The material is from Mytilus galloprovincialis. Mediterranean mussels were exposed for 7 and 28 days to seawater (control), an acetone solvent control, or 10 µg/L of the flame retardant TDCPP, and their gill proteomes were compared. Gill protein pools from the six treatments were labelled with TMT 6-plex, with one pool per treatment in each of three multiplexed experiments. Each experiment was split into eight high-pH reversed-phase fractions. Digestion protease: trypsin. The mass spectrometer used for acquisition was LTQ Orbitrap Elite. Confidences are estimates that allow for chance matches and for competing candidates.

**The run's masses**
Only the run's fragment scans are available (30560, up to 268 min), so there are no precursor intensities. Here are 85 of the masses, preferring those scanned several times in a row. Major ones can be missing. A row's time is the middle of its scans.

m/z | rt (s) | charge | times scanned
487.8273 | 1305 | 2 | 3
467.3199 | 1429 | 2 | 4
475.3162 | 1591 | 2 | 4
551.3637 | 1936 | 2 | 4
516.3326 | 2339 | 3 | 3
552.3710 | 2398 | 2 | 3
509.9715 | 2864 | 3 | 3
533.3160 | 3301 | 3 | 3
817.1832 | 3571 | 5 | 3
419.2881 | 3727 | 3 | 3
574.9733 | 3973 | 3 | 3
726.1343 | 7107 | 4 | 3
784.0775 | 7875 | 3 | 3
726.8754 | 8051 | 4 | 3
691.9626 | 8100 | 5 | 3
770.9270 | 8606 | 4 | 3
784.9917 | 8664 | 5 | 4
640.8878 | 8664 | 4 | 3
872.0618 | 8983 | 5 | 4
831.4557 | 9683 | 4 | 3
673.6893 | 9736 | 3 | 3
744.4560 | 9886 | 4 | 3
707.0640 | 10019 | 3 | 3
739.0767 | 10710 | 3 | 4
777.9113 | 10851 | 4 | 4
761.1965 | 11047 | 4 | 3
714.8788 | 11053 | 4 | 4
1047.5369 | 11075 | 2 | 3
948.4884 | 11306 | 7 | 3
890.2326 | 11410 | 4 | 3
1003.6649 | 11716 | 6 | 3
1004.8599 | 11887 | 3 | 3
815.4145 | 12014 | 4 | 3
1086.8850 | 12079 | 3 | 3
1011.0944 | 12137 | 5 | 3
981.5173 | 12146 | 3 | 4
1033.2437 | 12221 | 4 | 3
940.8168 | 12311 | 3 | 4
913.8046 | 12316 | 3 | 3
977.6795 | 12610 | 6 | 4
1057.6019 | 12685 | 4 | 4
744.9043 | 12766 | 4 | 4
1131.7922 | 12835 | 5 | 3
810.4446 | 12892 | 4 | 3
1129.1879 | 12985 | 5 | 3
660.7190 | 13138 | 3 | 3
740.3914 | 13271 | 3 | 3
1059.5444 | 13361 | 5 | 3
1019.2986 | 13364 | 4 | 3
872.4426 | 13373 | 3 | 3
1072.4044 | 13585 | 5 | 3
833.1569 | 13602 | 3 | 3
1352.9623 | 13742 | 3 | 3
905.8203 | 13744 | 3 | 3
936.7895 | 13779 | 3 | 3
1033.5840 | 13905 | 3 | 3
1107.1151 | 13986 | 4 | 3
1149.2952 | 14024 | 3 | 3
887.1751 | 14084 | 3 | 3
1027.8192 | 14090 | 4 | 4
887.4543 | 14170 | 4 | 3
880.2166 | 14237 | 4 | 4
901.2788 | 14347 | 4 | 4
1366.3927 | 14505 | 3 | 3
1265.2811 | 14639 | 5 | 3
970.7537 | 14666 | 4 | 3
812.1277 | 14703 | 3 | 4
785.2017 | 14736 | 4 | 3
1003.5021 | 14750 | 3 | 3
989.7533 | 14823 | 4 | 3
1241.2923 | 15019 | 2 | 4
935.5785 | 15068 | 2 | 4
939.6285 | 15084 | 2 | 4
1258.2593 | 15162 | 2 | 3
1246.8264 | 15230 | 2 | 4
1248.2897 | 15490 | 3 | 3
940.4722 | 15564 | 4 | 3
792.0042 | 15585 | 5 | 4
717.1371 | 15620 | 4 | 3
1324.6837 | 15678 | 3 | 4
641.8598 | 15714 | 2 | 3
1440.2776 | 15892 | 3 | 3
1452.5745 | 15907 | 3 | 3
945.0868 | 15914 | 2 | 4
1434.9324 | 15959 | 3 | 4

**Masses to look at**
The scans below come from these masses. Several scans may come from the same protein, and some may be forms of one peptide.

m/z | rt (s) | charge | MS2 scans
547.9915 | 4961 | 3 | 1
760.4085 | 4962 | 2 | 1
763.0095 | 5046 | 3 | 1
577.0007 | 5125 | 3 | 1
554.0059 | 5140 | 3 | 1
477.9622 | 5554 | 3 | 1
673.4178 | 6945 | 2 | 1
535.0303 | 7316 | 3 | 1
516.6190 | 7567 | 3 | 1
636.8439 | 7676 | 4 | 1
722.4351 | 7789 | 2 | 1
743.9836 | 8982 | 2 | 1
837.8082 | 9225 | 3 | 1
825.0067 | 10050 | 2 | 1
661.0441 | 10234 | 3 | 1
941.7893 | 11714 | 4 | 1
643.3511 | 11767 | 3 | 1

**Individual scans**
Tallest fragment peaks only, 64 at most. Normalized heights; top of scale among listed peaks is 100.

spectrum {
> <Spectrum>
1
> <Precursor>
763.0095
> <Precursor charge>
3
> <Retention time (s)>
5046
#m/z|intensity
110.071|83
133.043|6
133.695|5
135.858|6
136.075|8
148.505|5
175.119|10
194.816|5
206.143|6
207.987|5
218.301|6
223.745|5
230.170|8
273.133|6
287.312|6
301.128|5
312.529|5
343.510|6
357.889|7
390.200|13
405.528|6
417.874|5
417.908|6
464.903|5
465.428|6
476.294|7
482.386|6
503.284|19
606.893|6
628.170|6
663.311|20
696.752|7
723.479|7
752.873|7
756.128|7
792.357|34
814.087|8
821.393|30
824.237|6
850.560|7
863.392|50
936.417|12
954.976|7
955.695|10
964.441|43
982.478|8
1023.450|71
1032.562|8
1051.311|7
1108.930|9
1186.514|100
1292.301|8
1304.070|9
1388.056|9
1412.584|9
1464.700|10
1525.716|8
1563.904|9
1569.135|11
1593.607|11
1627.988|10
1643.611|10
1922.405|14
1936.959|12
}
Peak assignments: 110.071 -> imm H, 133.043 -> imm C(cam), 136.075 -> imm Y, 175.119 -> y1+, 230.170 -> tag ion, 273.133 -> internal HY-CO, 301.128 -> internal HY, 390.200 -> b1+, 503.284 -> b2+, 663.311 -> b3+, 792.357 -> b4+, 821.393 -> y7+, 863.392 -> b5+, 936.417 -> y8+, 964.441 -> b6+, 1023.450 -> y9+, 1186.514 -> y10+
Interpretation: [TMT6plex]-C[Carbamidomethyl]LC[Carbamidomethyl]EATHYSDSSAC[Carbamidomethyl]QLR
Estimated probability: 0.99

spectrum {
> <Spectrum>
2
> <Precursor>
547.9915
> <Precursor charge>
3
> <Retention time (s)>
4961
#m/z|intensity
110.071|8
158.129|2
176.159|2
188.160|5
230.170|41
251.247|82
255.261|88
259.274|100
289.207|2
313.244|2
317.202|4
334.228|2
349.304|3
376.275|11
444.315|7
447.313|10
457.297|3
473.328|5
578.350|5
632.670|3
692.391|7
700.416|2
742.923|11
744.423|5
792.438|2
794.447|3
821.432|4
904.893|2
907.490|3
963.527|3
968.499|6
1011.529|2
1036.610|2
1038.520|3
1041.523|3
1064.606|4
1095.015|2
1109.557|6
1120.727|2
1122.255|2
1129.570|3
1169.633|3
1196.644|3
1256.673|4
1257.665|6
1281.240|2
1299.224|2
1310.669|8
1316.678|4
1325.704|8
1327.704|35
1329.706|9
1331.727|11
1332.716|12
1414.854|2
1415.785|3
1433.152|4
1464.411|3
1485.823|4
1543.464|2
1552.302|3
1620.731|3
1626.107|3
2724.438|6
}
Peak assignments: 230.170 -> tag ion, 289.207 -> a1+, 317.202 -> b1+, 376.275 -> y1+, 447.313 -> y2+, 578.350 -> y3+, 692.391 -> y4+, 821.432 -> y5+, 968.499 -> y6+, 1036.610 -> a5+, 1064.606 -> b5+
Interpretation: [TMT6plex]-SK[TMT6plex]FENMAK[TMT6plex]
Estimated probability: 0.90

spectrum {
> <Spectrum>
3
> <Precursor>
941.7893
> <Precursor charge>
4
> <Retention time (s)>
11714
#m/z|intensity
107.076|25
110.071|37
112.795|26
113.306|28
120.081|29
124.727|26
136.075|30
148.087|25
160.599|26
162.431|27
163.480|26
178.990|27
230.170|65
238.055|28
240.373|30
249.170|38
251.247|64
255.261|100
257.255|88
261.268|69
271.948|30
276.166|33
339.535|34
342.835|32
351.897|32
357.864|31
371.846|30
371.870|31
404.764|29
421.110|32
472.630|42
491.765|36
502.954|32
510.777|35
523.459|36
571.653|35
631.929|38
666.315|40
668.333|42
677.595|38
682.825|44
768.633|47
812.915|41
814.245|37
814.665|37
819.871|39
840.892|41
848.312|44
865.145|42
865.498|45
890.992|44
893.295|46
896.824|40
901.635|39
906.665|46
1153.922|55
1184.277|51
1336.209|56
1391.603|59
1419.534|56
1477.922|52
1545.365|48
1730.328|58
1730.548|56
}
Peak assignments: none
Interpretation: no confident match

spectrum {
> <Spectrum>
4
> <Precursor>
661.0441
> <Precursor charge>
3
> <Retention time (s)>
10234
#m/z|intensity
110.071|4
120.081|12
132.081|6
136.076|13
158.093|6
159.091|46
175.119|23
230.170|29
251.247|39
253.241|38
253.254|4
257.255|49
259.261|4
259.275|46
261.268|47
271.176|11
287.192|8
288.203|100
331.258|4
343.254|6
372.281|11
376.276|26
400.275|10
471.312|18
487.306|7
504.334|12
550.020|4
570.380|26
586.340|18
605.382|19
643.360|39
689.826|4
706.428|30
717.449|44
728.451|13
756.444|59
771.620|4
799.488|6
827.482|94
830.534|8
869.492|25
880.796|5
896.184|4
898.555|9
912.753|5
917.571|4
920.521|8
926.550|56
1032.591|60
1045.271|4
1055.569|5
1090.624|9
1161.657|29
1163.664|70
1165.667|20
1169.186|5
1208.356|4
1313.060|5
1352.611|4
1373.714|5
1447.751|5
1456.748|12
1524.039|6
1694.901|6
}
Peak assignments: 136.076 -> imm Y, 159.091 -> imm W, 230.170 -> tag ion, 343.254 -> b1+, 372.281 -> a2+, 376.276 -> y1+, 400.275 -> b2+, 471.312 -> b3+, 487.306 -> y2-NH3+, 504.334 -> y2+, 586.340 -> b4+, 605.382 -> y3+, 643.360 -> b5+, 706.428 -> y4+, 728.451 -> a6+, 756.444 -> b6+, 799.488 -> a7+, 827.482 -> b7+, 869.492 -> y5+, 898.555 -> a8+, 926.550 -> b8+, 1055.569 -> y6+
Interpretation: [TMT6plex]-IGADGLAVWYTTQK[TMT6plex]
Estimated probability: 0.99

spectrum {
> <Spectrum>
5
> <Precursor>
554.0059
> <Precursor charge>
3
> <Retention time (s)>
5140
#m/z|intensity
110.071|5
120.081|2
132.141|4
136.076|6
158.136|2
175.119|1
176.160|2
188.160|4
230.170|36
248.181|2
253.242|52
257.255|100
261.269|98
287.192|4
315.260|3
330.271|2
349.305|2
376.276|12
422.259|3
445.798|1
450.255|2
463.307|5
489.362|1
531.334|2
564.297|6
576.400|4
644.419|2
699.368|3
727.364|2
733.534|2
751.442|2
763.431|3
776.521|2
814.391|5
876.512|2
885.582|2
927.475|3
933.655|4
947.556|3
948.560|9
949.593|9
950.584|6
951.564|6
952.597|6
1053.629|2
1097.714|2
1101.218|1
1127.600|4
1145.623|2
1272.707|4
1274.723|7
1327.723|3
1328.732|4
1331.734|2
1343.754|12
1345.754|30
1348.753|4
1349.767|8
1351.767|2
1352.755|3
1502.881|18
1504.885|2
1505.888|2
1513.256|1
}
Peak assignments: 136.076 -> imm Y, 230.170 -> tag ion, 287.192 -> b1+, 376.276 -> y1+, 422.259 -> a2+, 450.255 -> b2+, 564.297 -> b3+, 699.368 -> a4+, 727.364 -> b4+, 733.534 -> y2+, 814.391 -> b5+, 927.475 -> b6+, 933.655 -> y4+
Interpretation: [TMT6plex]-GYNYSLK[TMT6plex]K[TMT6plex]
Estimated probability: 0.90

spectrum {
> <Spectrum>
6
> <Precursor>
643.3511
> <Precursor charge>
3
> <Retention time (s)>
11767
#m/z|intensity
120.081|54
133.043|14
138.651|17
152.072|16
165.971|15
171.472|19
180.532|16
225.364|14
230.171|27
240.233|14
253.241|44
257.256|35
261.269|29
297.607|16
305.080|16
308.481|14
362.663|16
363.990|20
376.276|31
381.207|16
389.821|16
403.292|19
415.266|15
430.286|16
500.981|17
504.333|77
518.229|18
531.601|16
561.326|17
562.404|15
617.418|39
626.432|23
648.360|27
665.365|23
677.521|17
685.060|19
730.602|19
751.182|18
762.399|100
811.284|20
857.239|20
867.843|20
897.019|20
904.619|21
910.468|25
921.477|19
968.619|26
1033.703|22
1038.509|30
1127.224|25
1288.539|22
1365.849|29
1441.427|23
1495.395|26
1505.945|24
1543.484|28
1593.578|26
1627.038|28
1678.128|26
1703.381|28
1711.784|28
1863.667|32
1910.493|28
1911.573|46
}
Peak assignments: 120.081 -> imm F, 133.043 -> imm C(cam), 230.171 -> tag ion, 376.276 -> y1+, 430.286 -> b2+, 504.333 -> y2+, 561.326 -> b3+, 617.418 -> y3+, 648.360 -> b4+, 762.399 -> b5+, 1038.509 -> b7+
Interpretation: [TMT6plex]-SLMSNFEC[Carbamidomethyl]LLQK[TMT6plex]
Estimated probability: 0.99

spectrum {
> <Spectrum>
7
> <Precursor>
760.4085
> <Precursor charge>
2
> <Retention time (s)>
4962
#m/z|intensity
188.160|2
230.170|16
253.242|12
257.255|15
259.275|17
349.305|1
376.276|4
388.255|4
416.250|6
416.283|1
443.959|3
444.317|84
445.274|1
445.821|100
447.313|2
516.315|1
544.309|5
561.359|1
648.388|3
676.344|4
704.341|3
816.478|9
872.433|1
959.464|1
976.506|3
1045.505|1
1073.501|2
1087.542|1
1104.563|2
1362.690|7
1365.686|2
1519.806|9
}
Peak assignments: 230.170 -> tag ion, 376.276 -> y1+, 388.255 -> a1+, 416.250 -> b1+, 447.313 -> y2+, 516.315 -> a2+, 544.309 -> b2+, 561.359 -> y3+, 648.388 -> y4+, 676.344 -> a3+, 704.341 -> b3+, 816.478 -> y6+, 872.433 -> b5+, 959.464 -> b6+, 976.506 -> y7+, 1045.505 -> a7+, 1073.501 -> b7+, 1087.542 -> y8-NH3+, 1104.563 -> y8+, 1519.806 -> p+
Interpretation: [TMT6plex]-WQC[Carbamidomethyl]PASNAK[TMT6plex]
Estimated probability: 0.99

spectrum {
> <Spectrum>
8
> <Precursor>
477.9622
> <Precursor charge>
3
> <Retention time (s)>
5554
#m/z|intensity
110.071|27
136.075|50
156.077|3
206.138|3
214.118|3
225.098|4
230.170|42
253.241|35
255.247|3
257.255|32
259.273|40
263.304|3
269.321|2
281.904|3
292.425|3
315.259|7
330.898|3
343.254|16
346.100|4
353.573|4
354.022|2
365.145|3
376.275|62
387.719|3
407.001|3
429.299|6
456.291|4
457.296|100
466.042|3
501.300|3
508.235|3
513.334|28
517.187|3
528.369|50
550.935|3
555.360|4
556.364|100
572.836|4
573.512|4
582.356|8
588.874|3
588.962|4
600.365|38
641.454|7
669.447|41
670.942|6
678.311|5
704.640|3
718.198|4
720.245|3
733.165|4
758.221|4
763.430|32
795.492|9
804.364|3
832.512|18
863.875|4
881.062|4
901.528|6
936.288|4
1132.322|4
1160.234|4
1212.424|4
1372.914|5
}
Peak assignments: 110.071 -> imm H, 136.075 -> imm Y, 214.118 -> internal NV, 225.098 -> internal SH, 230.170 -> tag ion, 315.259 -> a1+, 343.254 -> b1+, 376.275 -> y1+, 429.299 -> a2+, 457.296 -> b2+, 513.334 -> y2+, 528.369 -> a3+, 556.364 -> b3+, 582.356 -> y3-H2O+, 600.365 -> y3+, 641.454 -> a4+, 669.447 -> b4+, 763.430 -> y4+, 832.512 -> b5+, 901.528 -> b6-H2O+
Interpretation: [TMT6plex]-INVIYSHK[TMT6plex]
Estimated probability: 0.99

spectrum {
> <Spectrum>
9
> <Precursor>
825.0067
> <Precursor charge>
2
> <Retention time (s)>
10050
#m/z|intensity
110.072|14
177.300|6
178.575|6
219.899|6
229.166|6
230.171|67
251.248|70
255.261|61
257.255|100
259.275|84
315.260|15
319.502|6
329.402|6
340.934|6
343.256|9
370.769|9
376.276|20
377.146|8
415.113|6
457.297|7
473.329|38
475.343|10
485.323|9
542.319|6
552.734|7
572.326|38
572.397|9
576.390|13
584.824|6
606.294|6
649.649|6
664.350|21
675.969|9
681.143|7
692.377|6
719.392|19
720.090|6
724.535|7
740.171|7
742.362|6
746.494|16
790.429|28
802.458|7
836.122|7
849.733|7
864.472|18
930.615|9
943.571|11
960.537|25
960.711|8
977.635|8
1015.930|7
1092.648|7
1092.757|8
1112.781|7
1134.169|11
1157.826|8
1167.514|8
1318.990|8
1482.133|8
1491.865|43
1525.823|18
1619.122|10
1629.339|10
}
Peak assignments: 230.171 -> tag ion, 315.260 -> a1+, 343.256 -> b1+, 376.276 -> y1+, 457.297 -> b2+, 475.343 -> y2+, 572.326 -> b3+, 576.390 -> y3+, 719.392 -> b4+, 746.494 -> y5+, 790.429 -> b5+, 930.615 -> y7+, 960.537 -> b7+
Interpretation: [TMT6plex]-INDFAIGITVK[TMT6plex]
Estimated probability: 0.99

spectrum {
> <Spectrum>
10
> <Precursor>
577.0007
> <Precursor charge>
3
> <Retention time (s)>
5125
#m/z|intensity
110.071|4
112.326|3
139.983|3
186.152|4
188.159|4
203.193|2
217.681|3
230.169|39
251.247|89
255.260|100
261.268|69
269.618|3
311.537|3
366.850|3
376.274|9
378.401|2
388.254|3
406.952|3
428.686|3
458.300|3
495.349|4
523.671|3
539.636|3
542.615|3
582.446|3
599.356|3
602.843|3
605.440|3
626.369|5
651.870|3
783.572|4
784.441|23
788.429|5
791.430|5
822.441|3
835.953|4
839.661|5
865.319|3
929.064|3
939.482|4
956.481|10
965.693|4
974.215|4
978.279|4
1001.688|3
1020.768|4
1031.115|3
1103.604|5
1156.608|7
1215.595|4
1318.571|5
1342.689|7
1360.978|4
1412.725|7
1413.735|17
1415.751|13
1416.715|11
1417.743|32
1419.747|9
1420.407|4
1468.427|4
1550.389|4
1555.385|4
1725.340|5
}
Peak assignments: 230.169 -> tag ion, 376.274 -> y1+, 388.254 -> a1+, 626.369 -> y3+, 784.441 -> y5+, 956.481 -> y7+, 1103.604 -> b6+
Interpretation: [TMT6plex]-WK[TMT6plex]GDGTSYK[TMT6plex]
Estimated probability: 0.90

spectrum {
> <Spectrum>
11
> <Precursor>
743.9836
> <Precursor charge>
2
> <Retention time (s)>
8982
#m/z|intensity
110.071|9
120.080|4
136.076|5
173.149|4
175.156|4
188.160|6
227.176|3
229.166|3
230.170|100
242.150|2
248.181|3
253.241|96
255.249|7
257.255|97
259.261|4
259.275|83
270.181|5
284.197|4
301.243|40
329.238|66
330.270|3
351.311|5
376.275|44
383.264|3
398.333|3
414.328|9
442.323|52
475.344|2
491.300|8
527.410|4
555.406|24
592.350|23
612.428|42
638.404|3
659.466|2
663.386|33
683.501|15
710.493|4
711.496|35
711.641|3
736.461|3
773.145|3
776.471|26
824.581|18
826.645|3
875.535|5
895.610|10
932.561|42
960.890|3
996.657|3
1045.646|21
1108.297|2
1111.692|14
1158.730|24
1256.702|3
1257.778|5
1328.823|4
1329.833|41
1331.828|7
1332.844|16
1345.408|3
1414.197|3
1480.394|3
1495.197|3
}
Peak assignments: 227.176 -> internal II, 230.170 -> tag ion, 270.181 -> internal IGV, 284.197 -> internal IIG, 301.243 -> a1+, 329.238 -> b1+, 376.275 -> y1+, 383.264 -> internal IIGV, 414.328 -> a2+, 442.323 -> b2+, 491.300 -> y2+, 527.410 -> a3+, 555.406 -> b3+, 592.350 -> y3+, 612.428 -> b4+, 663.386 -> y4+, 683.501 -> a5+, 711.496 -> b5+, 776.471 -> y5+, 824.581 -> b6+, 875.535 -> y6+, 895.610 -> b7+, 932.561 -> y7+, 996.657 -> b8+, 1045.646 -> y8+, 1111.692 -> b9+, 1158.730 -> y9+
Interpretation: [TMT6plex]-VIIGVIATDK[TMT6plex]
Estimated probability: 0.99

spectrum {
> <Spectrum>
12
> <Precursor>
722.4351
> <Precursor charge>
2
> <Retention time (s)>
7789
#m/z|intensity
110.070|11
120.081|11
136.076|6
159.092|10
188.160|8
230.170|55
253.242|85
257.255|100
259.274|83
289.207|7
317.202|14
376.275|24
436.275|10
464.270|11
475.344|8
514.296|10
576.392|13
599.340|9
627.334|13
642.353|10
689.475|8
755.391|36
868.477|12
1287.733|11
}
Peak assignments: 120.081 -> imm F, 136.076 -> imm Y, 230.170 -> tag ion, 289.207 -> a1+, 317.202 -> b1+, 376.275 -> y1+, 436.275 -> a2+, 464.270 -> b2+, 475.344 -> y2+, 576.392 -> y3+, 599.340 -> a3+, 627.334 -> b3+, 689.475 -> y4+, 755.391 -> b4+, 868.477 -> b5+
Interpretation: [TMT6plex]-SFYQITVK[TMT6plex]
Estimated probability: 0.99

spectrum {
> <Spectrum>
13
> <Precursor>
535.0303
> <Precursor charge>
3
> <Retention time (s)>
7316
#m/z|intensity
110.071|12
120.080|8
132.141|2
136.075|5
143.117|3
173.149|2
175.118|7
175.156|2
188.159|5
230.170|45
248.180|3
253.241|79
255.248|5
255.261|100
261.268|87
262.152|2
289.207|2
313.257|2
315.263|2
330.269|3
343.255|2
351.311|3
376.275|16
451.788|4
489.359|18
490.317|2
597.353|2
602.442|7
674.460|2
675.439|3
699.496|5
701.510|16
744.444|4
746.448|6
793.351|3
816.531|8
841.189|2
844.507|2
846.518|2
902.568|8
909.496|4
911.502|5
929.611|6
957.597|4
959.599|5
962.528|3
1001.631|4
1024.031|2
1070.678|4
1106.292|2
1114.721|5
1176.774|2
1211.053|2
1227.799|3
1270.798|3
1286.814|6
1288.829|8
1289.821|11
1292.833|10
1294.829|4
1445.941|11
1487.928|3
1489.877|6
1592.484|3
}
Peak assignments: 230.170 -> tag ion, 289.207 -> a1+, 376.275 -> y1+, 451.788 -> b4++, 489.359 -> y2+, 602.442 -> y3+, 674.460 -> b2+, 701.510 -> y4+, 816.531 -> y5+, 902.568 -> b4+, 929.611 -> y6+, 1001.631 -> b5+, 1114.721 -> b6+, 1227.799 -> b7+
Interpretation: [TMT6plex]-SK[TMT6plex]IDVLLK[TMT6plex]
Estimated probability: 0.99

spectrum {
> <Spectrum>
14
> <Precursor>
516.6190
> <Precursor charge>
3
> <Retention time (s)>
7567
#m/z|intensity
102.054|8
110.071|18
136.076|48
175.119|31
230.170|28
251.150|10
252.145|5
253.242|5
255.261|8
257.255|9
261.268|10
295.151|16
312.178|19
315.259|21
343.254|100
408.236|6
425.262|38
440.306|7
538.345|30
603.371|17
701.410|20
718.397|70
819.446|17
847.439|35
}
Peak assignments: 102.054 -> imm E, 110.071 -> imm H, 136.076 -> imm Y, 175.119 -> y1+, 230.170 -> tag ion, 251.150 -> internal LH, 295.151 -> y2-NH3+, 312.178 -> y2+, 315.259 -> a1+, 343.254 -> b1+, 408.236 -> y3-NH3+, 425.262 -> y3+, 440.306 -> b2+, 538.345 -> y4+, 603.371 -> b3+, 701.410 -> y5+, 718.397 -> b4+, 819.446 -> a5+, 847.439 -> b5+
Interpretation: [TMT6plex]-LPYDEYILHR
Estimated probability: 0.99

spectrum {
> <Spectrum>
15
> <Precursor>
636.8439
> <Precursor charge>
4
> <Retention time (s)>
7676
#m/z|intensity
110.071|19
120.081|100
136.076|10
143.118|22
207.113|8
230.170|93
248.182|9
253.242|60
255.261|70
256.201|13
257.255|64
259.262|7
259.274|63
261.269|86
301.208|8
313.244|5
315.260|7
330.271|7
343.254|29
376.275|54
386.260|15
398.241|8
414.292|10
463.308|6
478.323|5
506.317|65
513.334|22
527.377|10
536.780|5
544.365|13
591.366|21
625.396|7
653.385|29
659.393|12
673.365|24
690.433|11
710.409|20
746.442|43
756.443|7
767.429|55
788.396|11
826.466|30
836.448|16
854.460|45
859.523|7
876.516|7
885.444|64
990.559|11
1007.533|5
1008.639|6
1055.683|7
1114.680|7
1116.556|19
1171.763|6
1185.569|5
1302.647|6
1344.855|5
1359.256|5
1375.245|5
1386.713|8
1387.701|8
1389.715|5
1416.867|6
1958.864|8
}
Peak assignments: 110.071 -> imm H, 120.081 -> imm F, 136.076 -> imm Y, 230.170 -> tag ion, 315.260 -> a1+, 343.254 -> b1+, 376.275 -> y1+, 478.323 -> a2+, 506.317 -> b2+, 513.334 -> y2+, 544.365 -> internal SVK[TMT6plex], 625.396 -> a3+, 653.385 -> b3+, 659.393 -> internal DSVK[TMT6plex], 673.365 -> y3+, 710.409 -> b4+, 767.429 -> b5+, 788.396 -> y4+, 826.466 -> a6+, 836.448 -> b6-H2O+, 854.460 -> b6+, 885.444 -> y5+, 1116.556 -> b8+, 1185.569 -> b9-H2O+, 1302.647 -> b10+
Interpretation: [TMT6plex]-LYFGGSFDSVK[TMT6plex]PDC[Carbamidomethyl]HK[TMT6plex]
Estimated probability: 0.99

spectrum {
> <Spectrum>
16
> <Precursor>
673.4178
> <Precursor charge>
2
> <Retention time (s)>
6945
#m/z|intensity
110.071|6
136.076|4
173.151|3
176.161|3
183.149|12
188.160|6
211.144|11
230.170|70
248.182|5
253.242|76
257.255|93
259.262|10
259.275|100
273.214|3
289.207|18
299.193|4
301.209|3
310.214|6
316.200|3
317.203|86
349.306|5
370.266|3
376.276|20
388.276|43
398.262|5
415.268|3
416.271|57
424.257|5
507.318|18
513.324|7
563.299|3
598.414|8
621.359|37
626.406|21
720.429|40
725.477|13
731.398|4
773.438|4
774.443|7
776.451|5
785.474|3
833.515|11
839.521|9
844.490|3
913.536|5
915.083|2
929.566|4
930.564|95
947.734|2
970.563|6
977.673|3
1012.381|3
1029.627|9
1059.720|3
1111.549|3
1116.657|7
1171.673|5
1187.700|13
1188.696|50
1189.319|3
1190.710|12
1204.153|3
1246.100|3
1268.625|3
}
Peak assignments: 183.149 -> internal PI-CO, 211.144 -> internal PI, 230.170 -> tag ion, 289.207 -> a1+, 310.214 -> internal VPI, 317.203 -> b1+, 376.276 -> y1+, 388.276 -> a2+, 398.262 -> b2-H2O+, 416.271 -> b2+, 424.257 -> internal PIVN, 507.318 -> y2+, 513.324 -> b3+, 598.414 -> a4+, 621.359 -> y3+, 626.406 -> b4+, 720.429 -> y4+, 725.477 -> b5+, 833.515 -> y5+, 839.521 -> b6+, 913.536 -> y6-NH3+, 930.564 -> y6+, 970.563 -> b7+, 1029.627 -> y7+
Interpretation: [TMT6plex]-SVPIVNMK[TMT6plex]
Estimated probability: 0.99

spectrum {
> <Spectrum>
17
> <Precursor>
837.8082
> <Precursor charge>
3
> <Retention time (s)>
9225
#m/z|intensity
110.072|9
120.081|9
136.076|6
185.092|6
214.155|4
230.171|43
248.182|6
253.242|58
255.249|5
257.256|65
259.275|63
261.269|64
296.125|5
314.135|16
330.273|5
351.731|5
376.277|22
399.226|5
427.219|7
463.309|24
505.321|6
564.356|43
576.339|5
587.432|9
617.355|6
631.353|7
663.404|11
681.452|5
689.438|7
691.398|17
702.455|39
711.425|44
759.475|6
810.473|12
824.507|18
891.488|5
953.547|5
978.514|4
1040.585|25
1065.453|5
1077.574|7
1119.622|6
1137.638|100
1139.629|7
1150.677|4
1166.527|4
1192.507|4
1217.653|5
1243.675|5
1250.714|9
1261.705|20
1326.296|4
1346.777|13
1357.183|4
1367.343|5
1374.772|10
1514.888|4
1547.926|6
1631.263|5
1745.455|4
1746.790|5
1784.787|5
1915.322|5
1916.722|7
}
Peak assignments: 120.081 -> imm F, 185.092 -> internal PS, 230.171 -> tag ion, 296.125 -> internal PSE-H2O, 314.135 -> internal PSE, 351.731 -> b2++, 376.277 -> y1+, 427.219 -> internal LPSE, 463.309 -> y2+, 564.356 -> y3+, 587.432 -> b1+, 617.355 -> y9-NH3++, 631.353 -> b7++, 702.455 -> b2+, 711.425 -> y4+, 759.475 -> b3+, 824.507 -> y5+, 953.547 -> y6+, 1040.585 -> y7+, 1119.622 -> y8-H2O+, 1137.638 -> y8+, 1250.714 -> y9+, 1261.705 -> b7+, 1374.772 -> b8+
Interpretation: [TMT6plex]-K[TMT6plex]N[Deamidated]GLC[Carbamidomethyl]TQLPSELFTSK[TMT6plex]
Estimated probability: 0.99

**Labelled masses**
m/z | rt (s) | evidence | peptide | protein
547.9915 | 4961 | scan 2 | [TMT6plex]-SK[TMT6plex]FENMAK[TMT6plex] | Cortactin (A0A8B6BP95)
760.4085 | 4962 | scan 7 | [TMT6plex]-WQC[Carbamidomethyl]PASNAK[TMT6plex] | Uncharacterized protein (A0A8B6E647)
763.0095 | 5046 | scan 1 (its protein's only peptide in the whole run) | [TMT6plex]-C[Carbamidomethyl]LC[Carbamidomethyl]EATHYSDSSAC[Carbamidomethyl]QLR | Uncharacterized protein (A0A8B6G4D9) (rests on one peptide)
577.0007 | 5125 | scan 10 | [TMT6plex]-WK[TMT6plex]GDGTSYK[TMT6plex] | Uncharacterized protein (A0A8B6BGR1)
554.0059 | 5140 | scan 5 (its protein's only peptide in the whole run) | [TMT6plex]-GYNYSLK[TMT6plex]K[TMT6plex] | Fibrinogen C-terminal domain-containing protein (A0A8B6G6L1) (rests on one peptide)
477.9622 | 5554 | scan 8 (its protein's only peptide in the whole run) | [TMT6plex]-INVIYSHK[TMT6plex] | TCTP (rests on one peptide)
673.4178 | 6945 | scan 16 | [TMT6plex]-SVPIVNMK[TMT6plex] | Collagen, type XVIII, alpha (A0A8B6F802)
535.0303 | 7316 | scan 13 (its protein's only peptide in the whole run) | [TMT6plex]-SK[TMT6plex]IDVLLK[TMT6plex] | Ubiquitin-like protein ATG12 (A0A8B6F469) (rests on one peptide)
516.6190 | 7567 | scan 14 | [TMT6plex]-LPYDEYILHR | CUB domain-containing protein (A0A8B6EH01)
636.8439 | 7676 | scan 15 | [TMT6plex]-LYFGGSFDSVK[TMT6plex]PDC[Carbamidomethyl]HK[TMT6plex] | CUB domain-containing protein (A0A8B6EH01)
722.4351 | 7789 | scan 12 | [TMT6plex]-SFYQITVK[TMT6plex] | Protocadherin Fat 4 (A0A8B6E396)
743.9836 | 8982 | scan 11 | [TMT6plex]-VIIGVIATDK[TMT6plex] | Protocadherin Fat 4 (A0A8B6E396)
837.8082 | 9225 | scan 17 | [TMT6plex]-K[TMT6plex]N[Deamidated]GLC[Carbamidomethyl]TQLPSELFTSK[TMT6plex] | a variant or close relative of Protocadherin Fat 4 (A0A8B6E396)
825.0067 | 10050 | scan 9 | [TMT6plex]-INDFAIGITVK[TMT6plex] | Collagen, type XVIII, alpha (A0A8B6F802)
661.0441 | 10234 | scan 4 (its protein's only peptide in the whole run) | [TMT6plex]-IGADGLAVWYTTQK[TMT6plex] | Lectin, mannose-binding 1 (A0A8B6CGY0) (rests on one peptide)
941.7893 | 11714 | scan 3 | unlabelled | -
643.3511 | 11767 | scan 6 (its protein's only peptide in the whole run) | [TMT6plex]-SLMSNFEC[Carbamidomethyl]LLQK[TMT6plex] | VWFA domain-containing protein (A0A8B6HQZ2) (rests on one peptide)

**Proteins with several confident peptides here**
- Scans 9 and 16: 2 peptides of Collagen, type XVIII, alpha (MGAL_10B039461, A0A8B6F802). These scans cover residues 75-85 and 1243-1250 of its 1712 residues.
- Scans 11, 12 and 17: 3 peptides of Protocadherin Fat 4 (MGAL_10B034326, A0A8B6E396) or of its close relatives.
- Scans 14 and 15: 2 peptides of CUB domain-containing protein (MGAL_10B088625, A0A8B6EH01). These scans cover residues 227-242 and 594-603 of its 636 residues.